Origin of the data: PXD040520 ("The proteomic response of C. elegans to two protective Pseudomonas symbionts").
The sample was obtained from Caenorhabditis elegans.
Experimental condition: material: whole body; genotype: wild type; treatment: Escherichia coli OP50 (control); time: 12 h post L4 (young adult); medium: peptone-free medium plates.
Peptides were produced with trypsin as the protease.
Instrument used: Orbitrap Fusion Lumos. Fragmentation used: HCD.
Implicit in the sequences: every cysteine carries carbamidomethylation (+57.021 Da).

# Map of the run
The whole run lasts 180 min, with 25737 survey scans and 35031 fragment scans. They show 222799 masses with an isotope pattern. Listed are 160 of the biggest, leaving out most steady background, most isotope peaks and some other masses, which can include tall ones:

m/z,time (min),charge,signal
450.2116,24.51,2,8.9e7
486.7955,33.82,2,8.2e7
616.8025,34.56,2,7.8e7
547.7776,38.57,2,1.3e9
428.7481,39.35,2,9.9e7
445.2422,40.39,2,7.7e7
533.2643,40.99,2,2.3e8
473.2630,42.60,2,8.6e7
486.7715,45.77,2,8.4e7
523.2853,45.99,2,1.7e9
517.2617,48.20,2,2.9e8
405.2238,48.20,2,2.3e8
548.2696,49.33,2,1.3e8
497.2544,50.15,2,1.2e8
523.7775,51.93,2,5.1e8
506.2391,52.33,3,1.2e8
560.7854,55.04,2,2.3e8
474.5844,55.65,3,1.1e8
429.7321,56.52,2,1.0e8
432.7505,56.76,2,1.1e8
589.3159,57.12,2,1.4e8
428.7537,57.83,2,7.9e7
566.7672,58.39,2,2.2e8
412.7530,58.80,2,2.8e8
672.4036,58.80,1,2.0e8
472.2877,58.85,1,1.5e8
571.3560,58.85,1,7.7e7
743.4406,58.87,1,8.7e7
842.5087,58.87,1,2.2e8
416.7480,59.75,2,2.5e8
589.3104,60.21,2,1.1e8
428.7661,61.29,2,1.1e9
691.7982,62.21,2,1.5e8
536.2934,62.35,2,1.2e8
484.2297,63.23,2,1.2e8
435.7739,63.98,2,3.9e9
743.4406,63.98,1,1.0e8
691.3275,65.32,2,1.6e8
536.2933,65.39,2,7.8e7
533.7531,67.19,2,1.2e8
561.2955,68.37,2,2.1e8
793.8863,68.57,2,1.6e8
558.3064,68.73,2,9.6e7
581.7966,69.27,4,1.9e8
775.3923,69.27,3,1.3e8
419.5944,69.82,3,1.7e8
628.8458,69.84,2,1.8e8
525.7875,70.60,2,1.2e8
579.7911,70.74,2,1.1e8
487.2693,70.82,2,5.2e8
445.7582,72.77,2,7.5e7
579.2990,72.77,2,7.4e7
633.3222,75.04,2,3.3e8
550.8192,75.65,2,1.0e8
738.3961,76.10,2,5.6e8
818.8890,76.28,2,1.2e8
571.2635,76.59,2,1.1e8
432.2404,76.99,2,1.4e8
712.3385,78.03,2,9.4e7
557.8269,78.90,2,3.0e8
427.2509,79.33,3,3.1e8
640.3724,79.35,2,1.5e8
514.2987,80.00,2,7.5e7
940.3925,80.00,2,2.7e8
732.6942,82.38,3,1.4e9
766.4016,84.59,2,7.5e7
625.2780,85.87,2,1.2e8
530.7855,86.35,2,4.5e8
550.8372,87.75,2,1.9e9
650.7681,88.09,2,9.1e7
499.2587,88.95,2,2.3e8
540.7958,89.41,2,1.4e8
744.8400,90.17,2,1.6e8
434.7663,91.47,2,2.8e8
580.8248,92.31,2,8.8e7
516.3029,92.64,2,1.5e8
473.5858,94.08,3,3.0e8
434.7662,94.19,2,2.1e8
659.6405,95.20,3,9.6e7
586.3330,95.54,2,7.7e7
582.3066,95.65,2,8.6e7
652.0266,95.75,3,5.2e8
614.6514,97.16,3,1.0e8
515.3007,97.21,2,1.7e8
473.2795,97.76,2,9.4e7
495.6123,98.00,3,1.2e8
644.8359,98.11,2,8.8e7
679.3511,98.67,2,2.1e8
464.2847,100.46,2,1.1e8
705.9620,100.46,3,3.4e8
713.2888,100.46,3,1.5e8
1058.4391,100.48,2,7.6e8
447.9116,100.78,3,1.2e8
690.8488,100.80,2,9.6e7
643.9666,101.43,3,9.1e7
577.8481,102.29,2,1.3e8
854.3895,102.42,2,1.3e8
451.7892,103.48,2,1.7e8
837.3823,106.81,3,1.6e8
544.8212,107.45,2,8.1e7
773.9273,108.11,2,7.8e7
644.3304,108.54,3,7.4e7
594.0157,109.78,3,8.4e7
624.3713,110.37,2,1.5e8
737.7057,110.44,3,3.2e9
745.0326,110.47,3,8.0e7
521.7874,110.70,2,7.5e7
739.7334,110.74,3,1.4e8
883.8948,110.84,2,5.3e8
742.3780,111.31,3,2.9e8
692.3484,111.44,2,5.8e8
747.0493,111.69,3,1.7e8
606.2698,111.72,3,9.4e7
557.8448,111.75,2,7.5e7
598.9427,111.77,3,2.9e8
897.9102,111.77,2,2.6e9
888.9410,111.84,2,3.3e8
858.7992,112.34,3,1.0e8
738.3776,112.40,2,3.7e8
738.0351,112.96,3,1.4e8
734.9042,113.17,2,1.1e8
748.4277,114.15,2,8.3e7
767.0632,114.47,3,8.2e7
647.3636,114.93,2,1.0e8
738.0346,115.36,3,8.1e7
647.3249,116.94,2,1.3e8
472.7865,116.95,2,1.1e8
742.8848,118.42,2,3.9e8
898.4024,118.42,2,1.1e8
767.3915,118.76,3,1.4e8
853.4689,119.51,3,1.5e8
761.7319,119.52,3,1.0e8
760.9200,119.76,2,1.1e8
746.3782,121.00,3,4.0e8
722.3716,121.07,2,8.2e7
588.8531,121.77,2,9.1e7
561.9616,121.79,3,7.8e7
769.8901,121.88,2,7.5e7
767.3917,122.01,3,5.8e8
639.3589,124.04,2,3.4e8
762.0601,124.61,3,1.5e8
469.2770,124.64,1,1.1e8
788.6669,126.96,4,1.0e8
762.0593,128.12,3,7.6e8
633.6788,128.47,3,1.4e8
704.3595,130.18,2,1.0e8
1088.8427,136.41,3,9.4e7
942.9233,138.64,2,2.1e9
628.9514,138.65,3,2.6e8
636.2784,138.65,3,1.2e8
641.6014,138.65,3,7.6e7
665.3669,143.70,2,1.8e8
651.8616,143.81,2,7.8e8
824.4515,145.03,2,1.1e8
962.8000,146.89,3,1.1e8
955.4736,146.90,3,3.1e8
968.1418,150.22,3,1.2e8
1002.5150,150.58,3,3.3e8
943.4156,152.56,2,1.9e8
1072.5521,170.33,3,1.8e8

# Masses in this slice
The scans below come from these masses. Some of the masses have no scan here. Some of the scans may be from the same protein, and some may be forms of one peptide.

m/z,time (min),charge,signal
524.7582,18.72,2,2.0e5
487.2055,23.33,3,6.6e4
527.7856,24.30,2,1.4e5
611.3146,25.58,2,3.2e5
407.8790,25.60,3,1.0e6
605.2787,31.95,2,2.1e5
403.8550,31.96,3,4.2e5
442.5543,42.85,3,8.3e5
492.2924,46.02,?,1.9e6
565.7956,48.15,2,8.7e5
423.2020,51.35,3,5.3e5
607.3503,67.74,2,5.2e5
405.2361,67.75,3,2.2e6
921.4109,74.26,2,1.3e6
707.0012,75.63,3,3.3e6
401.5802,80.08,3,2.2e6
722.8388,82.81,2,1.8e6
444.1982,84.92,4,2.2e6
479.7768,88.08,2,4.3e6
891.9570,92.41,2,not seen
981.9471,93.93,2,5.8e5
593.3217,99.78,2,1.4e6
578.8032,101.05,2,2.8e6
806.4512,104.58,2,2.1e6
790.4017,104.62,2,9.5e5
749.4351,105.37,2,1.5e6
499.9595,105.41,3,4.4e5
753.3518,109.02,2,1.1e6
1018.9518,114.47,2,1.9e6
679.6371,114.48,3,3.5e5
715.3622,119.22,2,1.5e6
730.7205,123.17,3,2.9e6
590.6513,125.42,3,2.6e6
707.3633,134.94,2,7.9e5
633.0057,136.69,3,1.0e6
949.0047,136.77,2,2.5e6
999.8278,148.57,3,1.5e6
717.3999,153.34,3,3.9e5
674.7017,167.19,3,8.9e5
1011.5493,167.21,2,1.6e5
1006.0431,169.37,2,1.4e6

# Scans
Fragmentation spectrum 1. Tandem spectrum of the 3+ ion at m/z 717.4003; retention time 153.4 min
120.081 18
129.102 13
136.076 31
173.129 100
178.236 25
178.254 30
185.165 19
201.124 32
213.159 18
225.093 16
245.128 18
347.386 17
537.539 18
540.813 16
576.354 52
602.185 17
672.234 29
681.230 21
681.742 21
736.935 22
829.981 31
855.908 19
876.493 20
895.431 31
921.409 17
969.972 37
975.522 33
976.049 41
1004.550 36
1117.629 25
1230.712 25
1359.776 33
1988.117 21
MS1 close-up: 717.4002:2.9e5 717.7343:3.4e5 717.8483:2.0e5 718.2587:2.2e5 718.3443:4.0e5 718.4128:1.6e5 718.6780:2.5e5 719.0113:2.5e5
Fragment matches: F immonium = 120.081; y1-H2O = 129.102; Y immonium = 136.076; a2 = 173.129; int(VI-CO) = 185.165; b2 = 201.124; int(VI) = 213.159; y5 = 576.354; y13 2+ = 736.935; y15 2+ = 829.981; y8 = 876.493; y17 2+ = 975.522; y9 = 1004.550; y10 = 1117.629; y11 = 1230.712; y12 = 1359.776
Candidates:
1. TVYQSVIELLQNVSPGFKK [99%]

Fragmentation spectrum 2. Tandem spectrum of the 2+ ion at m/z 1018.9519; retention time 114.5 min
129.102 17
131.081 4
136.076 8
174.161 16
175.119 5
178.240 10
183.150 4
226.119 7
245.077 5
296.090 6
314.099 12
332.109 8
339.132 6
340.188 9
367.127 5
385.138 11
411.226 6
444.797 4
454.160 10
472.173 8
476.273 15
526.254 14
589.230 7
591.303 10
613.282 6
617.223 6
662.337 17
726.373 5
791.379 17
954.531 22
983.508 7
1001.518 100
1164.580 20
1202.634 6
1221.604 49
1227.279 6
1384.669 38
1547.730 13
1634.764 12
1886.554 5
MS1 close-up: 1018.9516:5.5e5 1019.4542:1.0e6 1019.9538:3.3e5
Fragment matches: y1-H2O = 129.102; Y immonium = 136.076; b2 = 245.077; b3-H2O = 314.099; b3 = 332.109; int(PIE) = 340.188; b4-H2O = 385.138; int(PIEA) = 411.226; b5-H2O = 472.173; y4 = 476.273; int(PIEAD) = 526.254; y5 = 591.303; int(PIEADS) = 613.282; y6 = 662.337; y7 = 791.379; y9-H2O = 983.508; y9 = 1001.518; y10 = 1164.580; y11 = 1221.604; y12 = 1384.669; y13 = 1547.730; y14 = 1634.764
Candidates:
1. EDSASYYGYPIEADSLEK [99%]

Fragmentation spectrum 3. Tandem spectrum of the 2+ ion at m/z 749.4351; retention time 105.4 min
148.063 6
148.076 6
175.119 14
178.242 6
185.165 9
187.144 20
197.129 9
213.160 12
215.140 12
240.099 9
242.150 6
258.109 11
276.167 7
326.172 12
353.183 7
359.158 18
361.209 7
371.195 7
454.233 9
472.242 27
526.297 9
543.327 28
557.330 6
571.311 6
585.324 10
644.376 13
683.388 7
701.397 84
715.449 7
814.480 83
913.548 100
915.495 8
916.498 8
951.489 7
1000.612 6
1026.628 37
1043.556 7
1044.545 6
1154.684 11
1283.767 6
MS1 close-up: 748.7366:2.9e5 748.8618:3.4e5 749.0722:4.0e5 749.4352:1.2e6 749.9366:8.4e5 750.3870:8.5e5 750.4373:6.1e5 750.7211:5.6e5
Fragment matches: y1 = 175.119; int(IV-CO) = 185.165; a2 = 187.144; b2-H2O = 197.129; int(IV) = 213.160; b2 = 215.140; int(EQ-H2O) = 240.099; int(QI) = 242.150; int(EQ) = 258.109; y2 = 276.167; b3-H2O = 326.172; int(EQI-H2O) = 353.183; int(TEQ) = 359.158; int(EQI) = 371.195; b4-H2O = 454.233; b4 = 472.242; y5-NH3 = 526.297; y5 = 543.327; a5 = 557.330; b5 = 585.324; y6 = 644.376; y7-H2O = 683.388; y7 = 701.397; y8 = 814.480; y9 = 913.548; y10 = 1026.628; y11 = 1154.684
Candidates:
1. LTEQIVIGTPGITR [99%]

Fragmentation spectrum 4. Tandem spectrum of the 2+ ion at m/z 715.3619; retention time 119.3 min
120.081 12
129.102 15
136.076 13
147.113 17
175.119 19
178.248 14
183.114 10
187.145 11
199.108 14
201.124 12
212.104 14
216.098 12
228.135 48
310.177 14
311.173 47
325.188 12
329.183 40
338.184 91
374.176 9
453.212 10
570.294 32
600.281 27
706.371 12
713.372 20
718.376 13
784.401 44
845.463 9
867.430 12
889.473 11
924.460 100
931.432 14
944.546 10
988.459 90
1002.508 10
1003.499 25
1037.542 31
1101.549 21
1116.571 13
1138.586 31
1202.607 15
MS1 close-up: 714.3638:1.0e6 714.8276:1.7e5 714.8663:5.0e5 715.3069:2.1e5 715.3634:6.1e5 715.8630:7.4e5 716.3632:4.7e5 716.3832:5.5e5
Fragment matches: F immonium = 120.081; Y immonium = 136.076; y1 = 175.119; int(NT) = 216.098; b2 = 228.135; b3-H2O = 311.173; b3 = 329.183; y2 = 338.184; y3 = 453.212; y4 = 600.281; y5 = 713.372; y6 = 784.401; y8-CH4SO = 924.460; y7 = 931.432; y8 = 988.459; y9-CH4SO = 1037.542; y9 = 1101.549
Candidates:
1. LNTLGM[+15.9949]AIFDYR [99%]

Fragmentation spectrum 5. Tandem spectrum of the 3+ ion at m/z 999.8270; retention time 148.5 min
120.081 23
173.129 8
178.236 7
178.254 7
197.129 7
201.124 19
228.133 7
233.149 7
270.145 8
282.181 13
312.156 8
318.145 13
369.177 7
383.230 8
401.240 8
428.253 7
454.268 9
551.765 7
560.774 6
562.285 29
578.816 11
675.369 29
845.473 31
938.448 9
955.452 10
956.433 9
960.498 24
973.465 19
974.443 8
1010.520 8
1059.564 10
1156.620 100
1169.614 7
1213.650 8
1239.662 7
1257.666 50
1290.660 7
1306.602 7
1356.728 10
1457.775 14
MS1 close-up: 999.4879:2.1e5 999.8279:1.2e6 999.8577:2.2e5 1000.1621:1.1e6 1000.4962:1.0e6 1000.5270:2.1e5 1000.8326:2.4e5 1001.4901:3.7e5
Fragment matches: F immonium = 120.081; a2 = 173.129; int(PV) = 197.129; b2 = 201.124; int(VQ) = 228.133; b3-H2O = 282.181; int(PVD) = 312.156; int(PVDG) = 369.177; b4 = 428.253; y6 = 562.285; y12 2+ = 578.816; y7 = 675.369; y9 = 845.473; b9-H2O = 955.452; b9-NH3 = 956.433; y10 = 960.498; b9 = 973.465; y11 = 1059.564; y12 = 1156.620; y13-H2O = 1239.662; y13 = 1257.666; b12 = 1306.602; y14 = 1356.728; y15 = 1457.775
Candidates:
1. VTVQTNDNTFADSFTVTPVDGILGGSVDK [90%]

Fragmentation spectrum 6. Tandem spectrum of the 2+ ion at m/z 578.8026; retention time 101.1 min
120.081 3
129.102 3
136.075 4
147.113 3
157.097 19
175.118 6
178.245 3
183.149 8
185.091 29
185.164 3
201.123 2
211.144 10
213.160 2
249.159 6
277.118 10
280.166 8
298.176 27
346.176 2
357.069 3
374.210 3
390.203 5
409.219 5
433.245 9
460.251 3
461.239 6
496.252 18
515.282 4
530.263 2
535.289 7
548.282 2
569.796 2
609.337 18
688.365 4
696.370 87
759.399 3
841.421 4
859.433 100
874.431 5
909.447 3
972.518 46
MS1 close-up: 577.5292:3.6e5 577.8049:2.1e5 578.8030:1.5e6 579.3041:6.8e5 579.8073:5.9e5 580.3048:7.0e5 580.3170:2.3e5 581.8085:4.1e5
Fragment matches: F immonium = 120.081; Y immonium = 136.075; a2 = 157.097; y1 = 175.118; int(PL-CO) = 183.149; b2 = 185.091; int(SI) = 201.123; int(PL) = 211.144; b3-H2O = 280.166; b3 = 298.176; int(PLY) = 374.210; y3 = 409.219; a4 = 433.245; b4 = 461.239; y4 = 496.252; b5-H2O = 530.263; y9 2+ = 535.289; p-H2O 2+ = 569.796; y5 = 609.337; y6 = 696.370; y7-H2O = 841.421; y7 = 859.433; y8 = 972.518
Candidates:
1. SPLYSISSFR [99%]

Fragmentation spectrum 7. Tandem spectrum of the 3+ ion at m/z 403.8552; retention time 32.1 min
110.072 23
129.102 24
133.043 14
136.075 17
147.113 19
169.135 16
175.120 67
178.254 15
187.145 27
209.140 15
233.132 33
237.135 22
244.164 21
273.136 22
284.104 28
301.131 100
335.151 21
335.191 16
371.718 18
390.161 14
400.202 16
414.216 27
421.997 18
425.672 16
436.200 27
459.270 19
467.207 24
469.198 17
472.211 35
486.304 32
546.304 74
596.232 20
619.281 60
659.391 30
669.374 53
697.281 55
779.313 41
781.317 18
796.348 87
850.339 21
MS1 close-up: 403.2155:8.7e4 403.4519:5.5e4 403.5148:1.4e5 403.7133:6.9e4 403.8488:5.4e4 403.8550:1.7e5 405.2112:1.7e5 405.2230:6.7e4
Fragment matches: H immonium = 110.072; C(cam) immonium = 133.043; Y immonium = 136.075; y1 = 175.120; y6-NH3 2+ = 390.161; int(YHV) = 400.202; b3 = 414.216; y3 = 436.200; y7 2+ = 467.207; y4 = 596.232; y5 = 697.281; y6 = 796.348
Candidates:
1. IYHVTCCTR [99%]

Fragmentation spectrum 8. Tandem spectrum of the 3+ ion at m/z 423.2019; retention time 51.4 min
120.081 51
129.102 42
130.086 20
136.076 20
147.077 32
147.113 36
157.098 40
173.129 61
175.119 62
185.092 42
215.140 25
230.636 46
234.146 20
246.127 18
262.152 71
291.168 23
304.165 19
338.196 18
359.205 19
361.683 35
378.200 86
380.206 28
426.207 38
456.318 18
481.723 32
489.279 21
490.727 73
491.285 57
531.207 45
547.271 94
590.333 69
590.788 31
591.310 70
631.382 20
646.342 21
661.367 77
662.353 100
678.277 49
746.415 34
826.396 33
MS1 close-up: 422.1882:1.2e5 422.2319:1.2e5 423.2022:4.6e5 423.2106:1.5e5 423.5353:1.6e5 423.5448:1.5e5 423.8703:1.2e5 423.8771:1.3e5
Fragment matches: F immonium = 120.081; a2 = 147.077; y1 = 175.119; y3 2+ = 230.636; y5 2+ = 361.683; y6 2+ = 426.207; y7-H2O 2+ = 481.723; y7 2+ = 490.727; y8 2+ = 547.271; y9 2+ = 590.788
Candidates:
1. SSLEEFDERR [99%]
Another precursor seems to contribute: KDGDDFVISGSK/3 at m/z 423.21, with y1 = 147.113; y2 = 234.146; y3 = 291.168; y4 = 378.200; y5 = 491.285; b5 = 531.207; b6 = 678.277

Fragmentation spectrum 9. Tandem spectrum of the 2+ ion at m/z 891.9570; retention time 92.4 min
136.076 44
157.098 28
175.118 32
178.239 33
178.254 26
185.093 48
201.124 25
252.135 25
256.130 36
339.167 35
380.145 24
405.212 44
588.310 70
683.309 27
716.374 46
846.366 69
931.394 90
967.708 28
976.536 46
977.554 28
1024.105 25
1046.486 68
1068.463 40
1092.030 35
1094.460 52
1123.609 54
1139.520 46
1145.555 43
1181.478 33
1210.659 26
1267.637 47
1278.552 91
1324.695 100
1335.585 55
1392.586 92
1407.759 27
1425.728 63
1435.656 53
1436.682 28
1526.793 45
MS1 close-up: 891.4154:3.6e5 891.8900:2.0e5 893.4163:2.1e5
Fragment matches: a2 = 157.098; y1 = 175.118; b2 = 185.093; b3 = 256.130; b4-H2O = 339.167; y10 = 976.536; y11 = 1123.609; y12 = 1210.659; y14 = 1324.695; y15 = 1425.728; y16 = 1526.793
Candidates:
1. SPATTGGSFGSSTVVASIR via the M+1 peak [90%]

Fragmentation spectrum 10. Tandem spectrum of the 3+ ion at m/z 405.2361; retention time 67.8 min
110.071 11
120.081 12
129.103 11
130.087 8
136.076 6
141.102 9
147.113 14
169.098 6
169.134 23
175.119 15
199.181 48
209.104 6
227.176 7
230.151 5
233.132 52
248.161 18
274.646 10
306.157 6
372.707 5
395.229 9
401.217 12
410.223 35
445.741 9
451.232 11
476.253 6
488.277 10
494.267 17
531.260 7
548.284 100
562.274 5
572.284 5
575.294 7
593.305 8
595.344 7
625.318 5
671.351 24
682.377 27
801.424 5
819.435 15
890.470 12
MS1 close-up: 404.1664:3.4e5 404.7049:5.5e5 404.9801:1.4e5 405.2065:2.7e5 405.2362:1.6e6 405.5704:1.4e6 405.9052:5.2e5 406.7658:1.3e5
Fragment matches: H immonium = 110.071; F immonium = 120.081; y1-H2O = 129.103; y1-NH3 = 130.087; int(PA-CO) = 141.102; y1 = 147.113; int(PA) = 169.098; a2 = 199.181; int(AH) = 209.104; b2 = 227.176; y2-H2O = 230.151; y2 = 248.161; int(PAH) = 306.157; y3 = 395.229; y7-H2O 2+ = 401.217; y7 2+ = 410.223; y8 2+ = 445.741; y9 2+ = 494.267; int(PAHSSL) = 593.305; y5 = 595.344; y6 = 682.377; y7-H2O = 801.424; y7 = 819.435; y8 = 890.470
Candidates:
1. ILPAHSSLFTK [99%]

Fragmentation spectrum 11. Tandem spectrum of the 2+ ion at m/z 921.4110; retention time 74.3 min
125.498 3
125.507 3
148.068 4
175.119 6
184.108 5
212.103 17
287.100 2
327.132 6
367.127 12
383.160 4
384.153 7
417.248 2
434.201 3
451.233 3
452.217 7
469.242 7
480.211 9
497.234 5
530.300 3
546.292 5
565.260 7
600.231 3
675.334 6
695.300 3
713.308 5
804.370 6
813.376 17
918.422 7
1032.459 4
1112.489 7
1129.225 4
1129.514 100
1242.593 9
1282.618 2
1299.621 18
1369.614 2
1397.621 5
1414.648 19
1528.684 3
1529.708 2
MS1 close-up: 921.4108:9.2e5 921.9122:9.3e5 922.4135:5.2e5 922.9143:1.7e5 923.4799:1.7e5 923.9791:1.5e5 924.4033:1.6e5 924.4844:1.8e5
Fragment matches: y1 = 175.119; int(PN-CO) = 184.108; int(PN) = 212.103; int(NN[+0.9840]G) = 287.100; int(DPN) = 327.132; int(PNN[+0.9840]G) = 384.153; y3 = 417.248; int(PNN[+0.9840]GL) = 497.234; y4 = 546.292; y9 2+ = 565.260; b6 = 600.231; y5 = 675.334; b7-H2O = 695.300; b7 = 713.308; y6 = 804.370; y14 2+ = 813.376; y7 = 918.422; y8 = 1032.459; y9-NH3 = 1112.489; y9 = 1129.514; y10 = 1242.593; y11 = 1299.621; y12-NH3 = 1397.621; y12 = 1414.648; y13 = 1528.684
Candidates:
1. TDPNN[+0.9840]GLPNNEEELER [99%]

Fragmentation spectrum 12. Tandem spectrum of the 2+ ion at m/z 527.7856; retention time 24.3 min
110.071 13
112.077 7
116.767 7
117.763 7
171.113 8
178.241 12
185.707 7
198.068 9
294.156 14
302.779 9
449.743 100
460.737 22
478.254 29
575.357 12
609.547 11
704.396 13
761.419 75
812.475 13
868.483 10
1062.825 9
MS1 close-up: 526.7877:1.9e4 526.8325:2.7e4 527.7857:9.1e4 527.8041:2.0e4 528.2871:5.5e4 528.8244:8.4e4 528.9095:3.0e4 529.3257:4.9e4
Fragment matches: H immonium = 110.071; b3 = 294.156; y8 2+ = 449.743; y9 2+ = 478.254; y5 = 575.357; y6 = 704.396; y7 = 761.419
Candidates:
1. VGHGETVTVR [99%]

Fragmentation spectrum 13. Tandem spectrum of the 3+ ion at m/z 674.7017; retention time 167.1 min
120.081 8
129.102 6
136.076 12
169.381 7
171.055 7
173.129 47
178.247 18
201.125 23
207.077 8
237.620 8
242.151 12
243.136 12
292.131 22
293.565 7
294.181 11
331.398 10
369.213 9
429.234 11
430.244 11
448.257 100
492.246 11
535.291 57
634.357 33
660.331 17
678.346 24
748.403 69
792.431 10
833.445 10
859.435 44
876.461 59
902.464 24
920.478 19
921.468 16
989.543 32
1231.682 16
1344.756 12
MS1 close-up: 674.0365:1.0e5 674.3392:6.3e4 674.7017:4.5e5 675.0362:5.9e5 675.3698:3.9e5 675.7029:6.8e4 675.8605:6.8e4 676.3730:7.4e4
Relative to scan 1, the neutral mass is about 128.10 Da lighter. Shared peaks include scan 1's b2. Moved by the same mass: that scan's y5 to 448.257 (y4 here), y8 to 748.403 (y7 here), y9 to 876.461 (y8 here), y10 to 989.543 (y9 here), y12 to 1231.682 (y11 here).
Fragment matches: F immonium = 120.081; y1-H2O = 129.102; Y immonium = 136.076; a2 = 173.129; b2 = 201.125; int(LQ) = 242.151; int(IE) = 243.136; int(YQ) = 292.131; y2 = 294.181; int(SVIE) = 429.234; y4-H2O = 430.244; y4 = 448.257; b4 = 492.246; y5 = 535.291; y6 = 634.357; b6-H2O = 660.331; b6 = 678.346; y7 = 748.403; y8-NH3 = 859.435; y8 = 876.461; b8-H2O = 902.464; b8 = 920.478; y9 = 989.543; y11 = 1231.682; y12 = 1344.756
Candidates:
1. TVYQSVIELLQNVSPGFK [99%]

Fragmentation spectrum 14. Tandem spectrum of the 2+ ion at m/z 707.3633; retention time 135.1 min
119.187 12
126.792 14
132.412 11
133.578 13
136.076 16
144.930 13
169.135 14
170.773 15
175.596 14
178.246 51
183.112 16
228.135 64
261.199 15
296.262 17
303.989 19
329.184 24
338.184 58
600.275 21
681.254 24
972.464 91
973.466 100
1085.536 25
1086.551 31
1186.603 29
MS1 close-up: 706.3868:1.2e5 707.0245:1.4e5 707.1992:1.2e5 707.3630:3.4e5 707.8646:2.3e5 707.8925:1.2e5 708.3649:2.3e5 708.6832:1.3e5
Relative to scan 4, this peptide measures about 16.00 Da lighter. The peaks in common include scan 4's b2, b3, y2 and y4. Moved by the same mass: that scan's y8 to 972.464, y9 to 1085.536.
Fragment matches: Y immonium = 136.076; b2 = 228.135; b3 = 329.184; y2 = 338.184; y4 = 600.275; y8 = 972.464; y8 M+1 = 973.466; y9 = 1085.536; y10 = 1186.603
Candidates:
1. LNTLGMAIFDYR [90%]

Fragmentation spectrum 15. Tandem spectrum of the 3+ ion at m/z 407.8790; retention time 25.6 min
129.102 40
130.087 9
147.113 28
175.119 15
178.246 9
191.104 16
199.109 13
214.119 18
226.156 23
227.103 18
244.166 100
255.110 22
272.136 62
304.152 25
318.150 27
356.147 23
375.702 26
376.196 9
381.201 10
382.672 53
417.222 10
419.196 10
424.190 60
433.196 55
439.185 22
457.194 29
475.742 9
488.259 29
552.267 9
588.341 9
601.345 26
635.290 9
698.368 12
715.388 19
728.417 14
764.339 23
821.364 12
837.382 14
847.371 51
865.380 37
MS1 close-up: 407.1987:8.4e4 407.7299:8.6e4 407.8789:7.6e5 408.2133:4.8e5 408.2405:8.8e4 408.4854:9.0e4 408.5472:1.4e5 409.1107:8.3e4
Fragment matches: y1-H2O = 129.102; y1-NH3 = 130.087; y1 = 147.113; int(PE-CO) = 199.109; y2-H2O = 226.156; int(PE) = 227.103; y2 = 244.166; b2-NH3 = 255.110; b2 = 272.136; b5 2+ = 318.150; int(PEE) = 356.147; a3 = 381.201; b6 2+ = 382.672; b7-H2O 2+ = 424.190; b7 2+ = 433.196; int(PEET) = 457.194; b5 = 635.290; y6-H2O = 698.368; b6 = 764.339; a7 = 837.382; b7-H2O = 847.371; b7 = 865.380
Candidates:
1. DRHPEETIPK [99%]

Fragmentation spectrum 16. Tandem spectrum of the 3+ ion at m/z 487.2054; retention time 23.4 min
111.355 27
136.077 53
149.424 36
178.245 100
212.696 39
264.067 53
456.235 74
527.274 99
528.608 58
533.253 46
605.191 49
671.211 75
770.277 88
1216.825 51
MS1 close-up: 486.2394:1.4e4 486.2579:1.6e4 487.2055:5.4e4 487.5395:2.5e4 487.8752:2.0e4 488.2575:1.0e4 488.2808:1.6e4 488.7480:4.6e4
Fragment matches: Y immonium = 136.077; y4 = 456.235; y5 = 527.274; b5 = 671.211; b6 = 770.277
Candidates:
1. DCHEEVYAGSHR [90%]

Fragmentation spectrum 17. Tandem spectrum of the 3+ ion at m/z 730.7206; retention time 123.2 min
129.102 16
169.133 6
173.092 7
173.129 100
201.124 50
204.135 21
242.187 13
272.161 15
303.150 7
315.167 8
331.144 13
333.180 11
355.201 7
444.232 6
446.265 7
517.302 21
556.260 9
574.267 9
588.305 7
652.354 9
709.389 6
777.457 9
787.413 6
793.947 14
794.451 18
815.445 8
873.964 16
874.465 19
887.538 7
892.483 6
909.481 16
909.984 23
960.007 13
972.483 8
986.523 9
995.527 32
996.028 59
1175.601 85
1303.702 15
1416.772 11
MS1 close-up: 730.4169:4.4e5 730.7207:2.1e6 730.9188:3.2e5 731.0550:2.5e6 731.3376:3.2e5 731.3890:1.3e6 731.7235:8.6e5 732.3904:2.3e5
Fragment matches: y1-H2O = 129.102; int(AT) = 173.092; a2 = 173.129; b2 = 201.124; y2 = 204.135; int(LK) = 242.187; b3 = 272.161; y3-H2O = 315.167; int(CGI) = 331.144; y3 = 333.180; b4-H2O = 355.201; int(CGIL) = 444.232; y4 = 446.265; y5 = 517.302; y11 2+ = 588.305; y12 2+ = 652.354; y7 = 777.457; y15 2+ = 793.947; y15 2+ M+1 = 794.451; y16 2+ = 873.964; y8-H2O = 874.465; y8 = 892.483; y17 2+ = 909.481; y17 2+ M+1 = 909.984; y18 2+ = 960.007; y19-H2O 2+ = 986.523; y19 2+ = 995.527; y19 2+ M+1 = 996.028; y11 = 1175.601; y12 = 1303.702; y13 = 1416.772
Candidates:
1. SIATACGILKPGEDFIALEGK [99%]

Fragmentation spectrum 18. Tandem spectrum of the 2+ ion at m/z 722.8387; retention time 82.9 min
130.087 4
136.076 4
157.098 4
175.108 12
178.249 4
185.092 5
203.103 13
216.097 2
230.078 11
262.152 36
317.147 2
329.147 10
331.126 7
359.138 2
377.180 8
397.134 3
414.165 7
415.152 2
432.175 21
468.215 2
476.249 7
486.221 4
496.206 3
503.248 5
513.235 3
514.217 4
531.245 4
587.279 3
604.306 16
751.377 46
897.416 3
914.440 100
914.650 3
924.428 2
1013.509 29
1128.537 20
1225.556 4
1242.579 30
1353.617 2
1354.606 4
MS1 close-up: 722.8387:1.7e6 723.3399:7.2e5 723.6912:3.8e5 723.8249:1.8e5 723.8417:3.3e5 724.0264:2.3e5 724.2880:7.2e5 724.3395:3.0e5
Fragment matches: Y immonium = 136.076; a2 = 175.108; b2-H2O = 185.092; b2 = 203.103; int(TN) = 216.097; int(ND) = 230.078; y2 = 262.152; b3 = 317.147; int(NDV) = 329.147; int(TND) = 331.126; y3 = 377.180; b4-H2O = 414.165; b4 = 432.175; y4 = 476.249; a5 = 503.248; b5-H2O = 513.235; b5-NH3 = 514.217; b5 = 531.245; y5-NH3 = 587.279; y5 = 604.306; y6 = 751.377; y7-NH3 = 897.416; y7 = 914.440; y8 = 1013.509; y9 = 1128.537; y10-NH3 = 1225.556; y10 = 1242.579
Candidates:
1. TTNDVYFQVDSR [99%]

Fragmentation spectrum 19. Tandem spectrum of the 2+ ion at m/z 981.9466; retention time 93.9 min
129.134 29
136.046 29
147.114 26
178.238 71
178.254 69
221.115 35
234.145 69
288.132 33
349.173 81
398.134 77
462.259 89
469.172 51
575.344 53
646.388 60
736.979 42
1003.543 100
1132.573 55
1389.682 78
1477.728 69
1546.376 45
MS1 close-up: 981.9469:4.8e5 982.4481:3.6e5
Fragment matches: y1 = 147.114; y2 = 234.145; y3 = 349.173; b5-H2O = 398.134; y4 = 462.259; b6-H2O = 469.172; y5 = 575.344; y6 = 646.388; y10 = 1003.543; y11 = 1132.573; y14 = 1389.682
Candidates:
1. EGGDGASGAEEGTAQALLDSK [90%]

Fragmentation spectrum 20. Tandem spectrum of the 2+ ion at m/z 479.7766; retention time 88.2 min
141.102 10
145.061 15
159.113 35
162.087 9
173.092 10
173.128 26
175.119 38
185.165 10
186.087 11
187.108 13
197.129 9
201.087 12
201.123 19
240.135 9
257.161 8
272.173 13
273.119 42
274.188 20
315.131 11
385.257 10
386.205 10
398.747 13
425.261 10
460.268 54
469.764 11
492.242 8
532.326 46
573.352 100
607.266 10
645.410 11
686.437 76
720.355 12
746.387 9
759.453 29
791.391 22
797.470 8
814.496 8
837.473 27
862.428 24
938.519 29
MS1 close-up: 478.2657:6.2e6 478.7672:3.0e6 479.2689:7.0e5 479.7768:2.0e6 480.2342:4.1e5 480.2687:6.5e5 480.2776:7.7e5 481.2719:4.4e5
Fragment matches: b2 = 145.061; y1 = 175.119; int(GQ) = 186.087; y2-NH3 = 257.161; b3 = 273.119; y2 = 274.188; b4 = 386.205; y3 = 460.268; y4 = 573.352; y5 = 686.437; y6-NH3 = 797.470; y6 = 814.496
Candidates:
1. SGQILWVR [99%]

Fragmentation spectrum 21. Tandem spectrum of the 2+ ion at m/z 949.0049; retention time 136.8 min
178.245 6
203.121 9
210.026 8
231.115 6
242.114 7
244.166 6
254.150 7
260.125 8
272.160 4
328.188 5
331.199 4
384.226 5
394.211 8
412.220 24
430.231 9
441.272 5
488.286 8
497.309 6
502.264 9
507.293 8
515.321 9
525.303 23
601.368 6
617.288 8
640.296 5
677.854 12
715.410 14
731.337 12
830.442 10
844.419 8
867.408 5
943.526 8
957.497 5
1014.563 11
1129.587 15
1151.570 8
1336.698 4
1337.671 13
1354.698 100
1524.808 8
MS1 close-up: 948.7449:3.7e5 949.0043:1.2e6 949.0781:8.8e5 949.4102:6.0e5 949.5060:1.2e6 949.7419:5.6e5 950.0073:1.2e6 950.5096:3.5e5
Fragment matches: b3-H2O = 242.114; int(GTL-H2O) = 254.150; b3 = 260.125; int(GTL) = 272.160; b5-H2O = 412.220; b5 = 430.231; y5 = 488.286; b6-H2O = 525.303; y6 = 601.368; int(PQDALD) = 640.296; y13 2+ = 677.854; y7 = 715.410; y8 = 830.442; y9 = 943.526; y10 = 1014.563; y11 = 1129.587; y13-H2O = 1336.698; y13-NH3 = 1337.671; y13 = 1354.698; y15 = 1524.808
Candidates:
1. TGTLGLPQDALDNLGNLGK [99%]

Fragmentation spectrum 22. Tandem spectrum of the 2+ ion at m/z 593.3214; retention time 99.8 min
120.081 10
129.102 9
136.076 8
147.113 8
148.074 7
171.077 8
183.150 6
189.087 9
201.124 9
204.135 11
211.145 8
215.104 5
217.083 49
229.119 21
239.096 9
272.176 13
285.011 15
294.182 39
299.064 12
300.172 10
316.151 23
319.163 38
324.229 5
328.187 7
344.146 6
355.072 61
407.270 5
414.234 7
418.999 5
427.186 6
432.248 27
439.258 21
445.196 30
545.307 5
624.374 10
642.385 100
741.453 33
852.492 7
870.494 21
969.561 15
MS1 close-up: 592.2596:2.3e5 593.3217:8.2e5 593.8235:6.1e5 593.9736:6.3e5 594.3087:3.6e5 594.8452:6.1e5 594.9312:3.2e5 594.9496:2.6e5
Fragment matches: y1-H2O = 129.102; y1 = 147.113; int(PI-CO) = 183.150; a2 = 189.087; int(VE-CO) = 201.124; y2 = 204.135; int(PI) = 211.145; int(DV) = 215.104; b2 = 217.083; int(VE) = 229.119; b3 = 316.151; y3 = 319.163; int(PII) = 324.229; int(VEV) = 328.187; int(DVE) = 344.146; y4-H2O = 414.234; b4-H2O = 427.186; y4 = 432.248; int(EVPI) = 439.258; b4 = 445.196; y6 = 642.385; y7 = 741.453; y8-H2O = 852.492; y8 = 870.494; y9 = 969.561
Candidates:
1. TDVEVPIIN[+0.9840]GK [99%]

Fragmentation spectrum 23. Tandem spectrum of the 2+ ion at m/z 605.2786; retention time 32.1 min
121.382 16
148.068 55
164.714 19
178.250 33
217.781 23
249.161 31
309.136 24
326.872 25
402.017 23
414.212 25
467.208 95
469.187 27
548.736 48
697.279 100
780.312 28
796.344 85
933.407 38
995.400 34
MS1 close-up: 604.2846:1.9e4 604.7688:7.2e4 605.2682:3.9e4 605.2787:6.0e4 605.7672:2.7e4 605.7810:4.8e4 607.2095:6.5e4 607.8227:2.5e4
The same neutral mass as scan 7, in a different charge state and at about the same time. Recurring here: that scan's b3, y5, y6 and y7 2+.
Fragment matches: a2 = 249.161; b3 = 414.212; y7 2+ = 467.208; y8 2+ = 548.736; y5 = 697.279; y6 = 796.344; y7 = 933.407
Candidates:
1. IYHVTCCTR [99%]

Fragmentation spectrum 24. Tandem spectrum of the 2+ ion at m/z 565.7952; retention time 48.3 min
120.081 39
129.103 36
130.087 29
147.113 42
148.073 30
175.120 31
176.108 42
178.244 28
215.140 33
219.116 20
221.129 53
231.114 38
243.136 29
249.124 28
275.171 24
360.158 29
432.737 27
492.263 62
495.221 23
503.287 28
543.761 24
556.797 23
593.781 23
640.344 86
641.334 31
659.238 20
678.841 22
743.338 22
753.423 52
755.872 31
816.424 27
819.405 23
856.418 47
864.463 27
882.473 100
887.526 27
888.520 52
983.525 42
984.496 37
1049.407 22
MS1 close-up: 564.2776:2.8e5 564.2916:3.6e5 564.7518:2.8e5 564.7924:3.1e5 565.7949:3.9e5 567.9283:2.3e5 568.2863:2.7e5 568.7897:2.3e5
Fragment matches: F immonium = 120.081; y1-H2O = 129.103; y1-NH3 = 130.087; y1 = 147.113; a2 = 221.129; b2-H2O = 231.114; y4-H2O 2+ = 243.136; b2 = 249.124; y2 = 275.171; b3-H2O = 360.158; y7-H2O 2+ = 432.737; y8 2+ = 492.263; int(ELHD) = 495.221; y4 = 503.287; p-H2O 2+ = 556.797; y5 = 640.344; b6 = 743.338; y6 = 753.423; b7 = 856.418; y7-H2O = 864.463; y7 = 882.473; y8 = 983.525; b8 = 984.496
Candidates:
1. FTELHDIQK [99%]

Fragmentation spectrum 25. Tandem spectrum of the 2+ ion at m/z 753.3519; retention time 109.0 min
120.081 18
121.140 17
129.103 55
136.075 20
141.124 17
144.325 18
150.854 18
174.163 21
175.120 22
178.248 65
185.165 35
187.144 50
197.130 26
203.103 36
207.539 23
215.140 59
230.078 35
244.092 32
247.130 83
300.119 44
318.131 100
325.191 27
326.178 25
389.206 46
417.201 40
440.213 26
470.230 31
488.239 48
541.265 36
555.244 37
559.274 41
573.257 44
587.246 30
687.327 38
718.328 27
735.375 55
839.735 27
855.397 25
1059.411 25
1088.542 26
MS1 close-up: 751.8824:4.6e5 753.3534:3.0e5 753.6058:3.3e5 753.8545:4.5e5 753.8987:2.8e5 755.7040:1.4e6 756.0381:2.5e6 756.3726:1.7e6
Fragment matches: b2 = 203.103; y2 = 247.130; b3-H2O = 300.119; b3 = 318.131; a4 = 389.206; b4 = 417.201; b5-H2O = 470.230; b5 = 488.239; b6-H2O = 541.265; b6 = 559.274; y5-H2O = 573.257; b7 = 687.327
Candidates:
1. TTDVAAQLDNETLD [99%]

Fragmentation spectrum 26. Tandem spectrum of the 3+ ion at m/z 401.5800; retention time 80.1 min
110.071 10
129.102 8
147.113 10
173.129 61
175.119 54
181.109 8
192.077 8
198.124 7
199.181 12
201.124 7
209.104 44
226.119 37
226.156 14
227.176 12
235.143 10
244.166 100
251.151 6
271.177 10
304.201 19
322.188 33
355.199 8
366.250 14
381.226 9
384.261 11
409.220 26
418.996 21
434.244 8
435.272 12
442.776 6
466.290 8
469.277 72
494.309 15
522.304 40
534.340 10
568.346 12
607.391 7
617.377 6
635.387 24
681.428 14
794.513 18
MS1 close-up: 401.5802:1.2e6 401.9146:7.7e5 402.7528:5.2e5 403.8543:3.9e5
Fragment matches: H immonium = 110.071; y1-H2O = 129.102; y1 = 147.113; a2 = 173.129; int(AH-CO) = 181.109; int(PQ-CO) = 198.124; int(LL-CO) = 199.181; b2 = 201.124; int(AH) = 209.104; int(PQ) = 226.119; y2-H2O = 226.156; int(LL) = 227.176; y4 2+ = 235.143; y2 = 244.166; int(HL) = 251.151; int(LAH) = 322.188; y3-NH3 = 355.199; a4 = 381.226; b4 = 409.220; int(LAHL) = 435.272; y8 2+ = 466.290; y4 = 469.277; a5 = 494.309; b5 = 522.304; y5 = 568.346; a6 = 607.391; b6-H2O = 617.377; b6 = 635.387; y6 = 681.428; y7 = 794.513
Candidates:
1. SLAHLLVPQPK [99%]

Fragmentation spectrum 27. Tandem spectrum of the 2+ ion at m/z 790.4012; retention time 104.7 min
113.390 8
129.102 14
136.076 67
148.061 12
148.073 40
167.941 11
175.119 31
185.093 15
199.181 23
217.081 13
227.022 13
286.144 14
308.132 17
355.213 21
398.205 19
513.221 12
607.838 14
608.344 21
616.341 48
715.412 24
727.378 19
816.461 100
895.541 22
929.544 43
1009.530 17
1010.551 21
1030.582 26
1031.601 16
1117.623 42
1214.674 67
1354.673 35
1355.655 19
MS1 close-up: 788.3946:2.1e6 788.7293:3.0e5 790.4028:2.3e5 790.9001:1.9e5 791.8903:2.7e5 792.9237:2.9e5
Fragment matches: Y immonium = 136.076; y1 = 175.119; int(PS) = 185.093; y11 2+ = 607.838; y11 2+ M+1 = 608.344; y5 = 616.341; y6 = 715.412; y7 = 816.461; y8 = 929.544; y9 = 1030.582; y10 = 1117.623; y11 = 1214.674
Candidates:
1. SDYPSTITVAQLER [99%]

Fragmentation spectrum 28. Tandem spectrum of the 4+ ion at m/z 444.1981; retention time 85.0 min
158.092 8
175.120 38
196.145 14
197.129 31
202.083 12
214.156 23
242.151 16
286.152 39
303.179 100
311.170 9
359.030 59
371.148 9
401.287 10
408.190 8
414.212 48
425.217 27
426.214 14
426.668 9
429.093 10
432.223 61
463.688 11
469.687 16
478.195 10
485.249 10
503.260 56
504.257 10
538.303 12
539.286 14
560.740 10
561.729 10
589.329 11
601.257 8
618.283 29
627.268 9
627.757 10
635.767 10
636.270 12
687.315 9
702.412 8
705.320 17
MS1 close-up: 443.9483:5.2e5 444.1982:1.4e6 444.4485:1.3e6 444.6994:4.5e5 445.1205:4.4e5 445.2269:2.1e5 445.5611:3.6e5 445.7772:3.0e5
Fragment matches: none made
Candidates: no peptide assigned

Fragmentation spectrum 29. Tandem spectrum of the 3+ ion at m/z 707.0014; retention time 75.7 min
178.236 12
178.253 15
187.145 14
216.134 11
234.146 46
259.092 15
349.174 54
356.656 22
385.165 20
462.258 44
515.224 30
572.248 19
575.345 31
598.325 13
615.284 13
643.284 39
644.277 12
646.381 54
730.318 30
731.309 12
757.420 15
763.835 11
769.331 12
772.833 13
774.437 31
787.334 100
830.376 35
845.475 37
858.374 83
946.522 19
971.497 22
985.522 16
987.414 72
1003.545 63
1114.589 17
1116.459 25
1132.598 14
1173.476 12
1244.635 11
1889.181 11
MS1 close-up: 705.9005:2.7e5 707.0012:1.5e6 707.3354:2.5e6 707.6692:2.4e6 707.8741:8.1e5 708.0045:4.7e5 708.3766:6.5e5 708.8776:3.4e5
Against scan 19, the neutral mass is about 156.10 Da heavier. Recurring here: that scan's y2, y3, y4, y5, y6, y10 and y11.
Fragment matches: y2-H2O = 216.134; y2 = 234.146; int(EE) = 259.092; y3 = 349.174; b8-H2O 2+ = 356.656; b9-H2O 2+ = 385.165; y4 = 462.258; b5 = 515.224; b6 = 572.248; y5 = 575.345; a7 = 615.284; b7 = 643.284; y6 = 646.381; b8 = 730.318; y7-NH3 = 757.420; b17-H2O 2+ = 763.835; b9-H2O = 769.331; b17 2+ = 772.833; y7 = 774.437; b9 = 787.334; a10 = 830.376; y8 = 845.475; b10 = 858.374; y9 = 946.522; b11 = 987.414; y10 = 1003.545; y11-H2O = 1114.589; b12 = 1116.459; y11 = 1132.598; b13 = 1173.476
Candidates:
1. REGGDGASGAEEGTAQALLDSK [99%]

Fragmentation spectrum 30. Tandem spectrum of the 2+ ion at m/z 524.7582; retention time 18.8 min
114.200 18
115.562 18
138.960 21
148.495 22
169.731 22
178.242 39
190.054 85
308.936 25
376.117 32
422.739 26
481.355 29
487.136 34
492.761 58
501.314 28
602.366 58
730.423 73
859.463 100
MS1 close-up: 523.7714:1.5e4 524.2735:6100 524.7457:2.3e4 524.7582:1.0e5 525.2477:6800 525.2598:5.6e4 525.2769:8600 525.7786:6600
Fragment matches: b1 = 190.054; b3 = 376.117; p-CH4SO 2+ = 492.761; y4 = 501.314; y5 = 602.366; y7 = 730.423; y8 = 859.463
Candidates:
1. [+42.0106]-M[+15.9949]EGATTKPR [99%]

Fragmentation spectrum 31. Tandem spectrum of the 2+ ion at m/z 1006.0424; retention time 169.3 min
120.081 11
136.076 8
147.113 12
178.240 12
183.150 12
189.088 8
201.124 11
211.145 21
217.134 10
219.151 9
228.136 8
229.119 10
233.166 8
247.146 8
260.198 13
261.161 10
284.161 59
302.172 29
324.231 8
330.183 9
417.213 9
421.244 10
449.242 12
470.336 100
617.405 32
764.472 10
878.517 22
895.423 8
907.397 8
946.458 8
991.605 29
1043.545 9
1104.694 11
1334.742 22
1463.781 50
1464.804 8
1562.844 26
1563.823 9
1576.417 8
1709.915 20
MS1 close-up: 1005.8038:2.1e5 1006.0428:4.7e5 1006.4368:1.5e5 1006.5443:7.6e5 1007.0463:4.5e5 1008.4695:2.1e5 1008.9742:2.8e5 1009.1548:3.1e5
Fragment matches: F immonium = 120.081; y1 = 147.113; int(PI-CO) = 183.150; b2 = 189.088; int(SI) = 201.124; int(PI) = 211.145; int(FV-CO) = 219.151; int(IN) = 228.136; int(VE) = 229.119; int(IF-CO) = 233.166; int(FV) = 247.146; y2 = 260.198; int(IF) = 261.161; b3-H2O = 284.161; b3 = 302.172; int(PII) = 324.231; a4 = 421.244; b4 = 449.242; y4 = 470.336; y5 = 617.405; y6 = 764.472; y7 = 878.517; b8 = 907.397; y8 = 991.605; y9 = 1104.694; y11 = 1334.742; y12 = 1463.781; y13 = 1562.844; y14 = 1709.915
Candidates:
1. TSIFVEDDIINFFPIIK [99%]

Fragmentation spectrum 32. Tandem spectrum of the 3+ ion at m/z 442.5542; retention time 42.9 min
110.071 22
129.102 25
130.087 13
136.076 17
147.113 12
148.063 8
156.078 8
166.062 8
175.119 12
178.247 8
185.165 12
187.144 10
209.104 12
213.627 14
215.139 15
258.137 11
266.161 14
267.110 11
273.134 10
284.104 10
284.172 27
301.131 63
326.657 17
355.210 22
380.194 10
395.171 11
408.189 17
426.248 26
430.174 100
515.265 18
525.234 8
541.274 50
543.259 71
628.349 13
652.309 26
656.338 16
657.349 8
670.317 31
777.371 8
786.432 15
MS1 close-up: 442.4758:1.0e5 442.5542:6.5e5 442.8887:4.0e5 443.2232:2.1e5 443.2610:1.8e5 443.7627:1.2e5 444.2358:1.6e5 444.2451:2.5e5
Fragment matches: H immonium = 110.071; y1-H2O = 129.102; y1-NH3 = 130.087; Y immonium = 136.076; y1 = 147.113; int(AH) = 209.104; y4 2+ = 213.627; y2-H2O = 266.161; int(HE) = 267.110; a2 = 273.134; y2 = 284.172; b2 = 301.131; y6-H2O 2+ = 326.657; y3 = 355.210; int(HEL) = 380.194; int(DAAH) = 395.171; y4 = 426.248; b3 = 430.174; a4 = 515.265; y5 = 541.274; b4 = 543.259; a5 = 628.349; y6-H2O = 652.309; b5 = 656.338; y6 = 670.317
Candidates:
1. YHELLEDAAHK [99%]

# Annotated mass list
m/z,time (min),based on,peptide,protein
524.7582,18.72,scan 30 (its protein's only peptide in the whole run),[+42.0106]-M[+15.9949]EGATTKPR,C38C10.2 (rests on one peptide)
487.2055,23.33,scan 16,DCHEEVYAGSHR,Golgi resident protein GCP60 (A0A078BQL1)
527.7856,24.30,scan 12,VGHGETVTVR,Golgi resident protein GCP60 (A0A078BQL1)
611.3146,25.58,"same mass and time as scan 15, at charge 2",DRHPEETIPK,mca-3
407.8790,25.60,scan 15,DRHPEETIPK,mca-3
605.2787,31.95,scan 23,IYHVTCCTR,clu-1
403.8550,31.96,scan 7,IYHVTCCTR,clu-1
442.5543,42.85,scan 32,YHELLEDAAHK,clu-1
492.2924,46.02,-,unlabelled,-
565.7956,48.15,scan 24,FTELHDIQK,clu-1
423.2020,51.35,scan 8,SSLEEFDERR,mca-3
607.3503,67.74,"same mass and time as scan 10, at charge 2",ILPAHSSLFTK,CUB_2 domain-containing protein (Q9TXK1)
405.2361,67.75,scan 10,ILPAHSSLFTK,CUB_2 domain-containing protein (Q9TXK1)
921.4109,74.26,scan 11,TDPNN[+0.9840]GLPNNEEELER,mca-3
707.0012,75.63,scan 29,REGGDGASGAEEGTAQALLDSK,mca-3
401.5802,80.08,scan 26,SLAHLLVPQPK,clu-1
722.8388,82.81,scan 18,TTNDVYFQVDSR,CUB_2 domain-containing protein (Q9TXK1)
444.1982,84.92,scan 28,unlabelled,-
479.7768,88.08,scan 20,SGQILWVR,mca-3
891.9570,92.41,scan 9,SPATTGGSFGSSTVVASIR via the M+1 peak,ddx-19
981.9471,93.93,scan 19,EGGDGASGAEEGTAQALLDSK,mca-3
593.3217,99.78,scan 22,TDVEVPIIN[+0.9840]GK,clu-1
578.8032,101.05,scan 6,SPLYSISSFR,ddx-19
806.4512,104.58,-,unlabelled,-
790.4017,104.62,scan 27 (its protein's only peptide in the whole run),SDYPSTITVAQLER,cka-1 (rests on one peptide)
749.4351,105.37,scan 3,LTEQIVIGTPGITR,ddx-19
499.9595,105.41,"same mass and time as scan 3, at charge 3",LTEQIVIGTPGITR,ddx-19
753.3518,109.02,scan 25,TTDVAAQLDNETLD,clu-1
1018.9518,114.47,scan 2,EDSASYYGYPIEADSLEK,clu-1
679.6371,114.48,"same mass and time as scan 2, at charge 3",EDSASYYGYPIEADSLEK,clu-1
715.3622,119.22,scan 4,LNTLGM[+15.9949]AIFDYR,clu-1
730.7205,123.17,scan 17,SIATACGILKPGEDFIALEGK,mca-3
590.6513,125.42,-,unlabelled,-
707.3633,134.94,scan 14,LNTLGMAIFDYR,clu-1
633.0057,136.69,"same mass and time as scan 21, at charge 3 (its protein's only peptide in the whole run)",TGTLGLPQDALDNLGNLGK,BPI1 domain-containing protein (H9G2Z8) (rests on one peptide)
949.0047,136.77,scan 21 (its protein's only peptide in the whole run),TGTLGLPQDALDNLGNLGK,BPI1 domain-containing protein (H9G2Z8) (rests on one peptide)
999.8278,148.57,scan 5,VTVQTNDNTFADSFTVTPVDGILGGSVDK,CUB_2 domain-containing protein (Q9TXK1)
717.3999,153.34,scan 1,TVYQSVIELLQNVSPGFKK,clu-1
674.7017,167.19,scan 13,TVYQSVIELLQNVSPGFK,clu-1
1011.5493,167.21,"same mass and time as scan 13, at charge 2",TVYQSVIELLQNVSPGFK,clu-1
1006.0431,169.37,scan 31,TSIFVEDDIINFFPIIK,clu-1

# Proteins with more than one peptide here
- Scans 1, 2, 4, 7, 13, 14, 22, 23, 24, 25, 26, 31 and 32: 11 peptides of Clustered mitochondria protein homolog (clu-1, P34466). These scans cover residues 9-19, 194-204, 242-250, 272-290, 466-477, 516-526, 866-892, 922-938 and 1234-1247 of its 1247 residues.
- Scans 3, 6 and 9: 3 peptides of RNA helicase (ddx-19, Q22308). These scans cover residues 235-253, 612-621 and 737-750 of its 1022 residues.
- Scans 5, 10 and 18: 3 peptides of CUB_2 domain-containing protein (CELE_F54E2.1, Q9TXK1). These scans cover residues 157-167, 225-236 and 294-322 of its 391 residues.
- Scans 8, 11, 15, 17, 19, 20 and 29: 7 peptides of Calcium-transporting ATPase (mca-3, O76832). These scans cover residues 42-57, 277-298, 522-531, 685-705, 1065-1072 and 1089-1098 of its 1237 residues.
- Scans 12 and 16: 2 peptides of Golgi resident protein GCP60 (CELE_Y41E3.7, A0A078BQL1). These scans cover residues 293-302 and 406-417 of its 448 residues.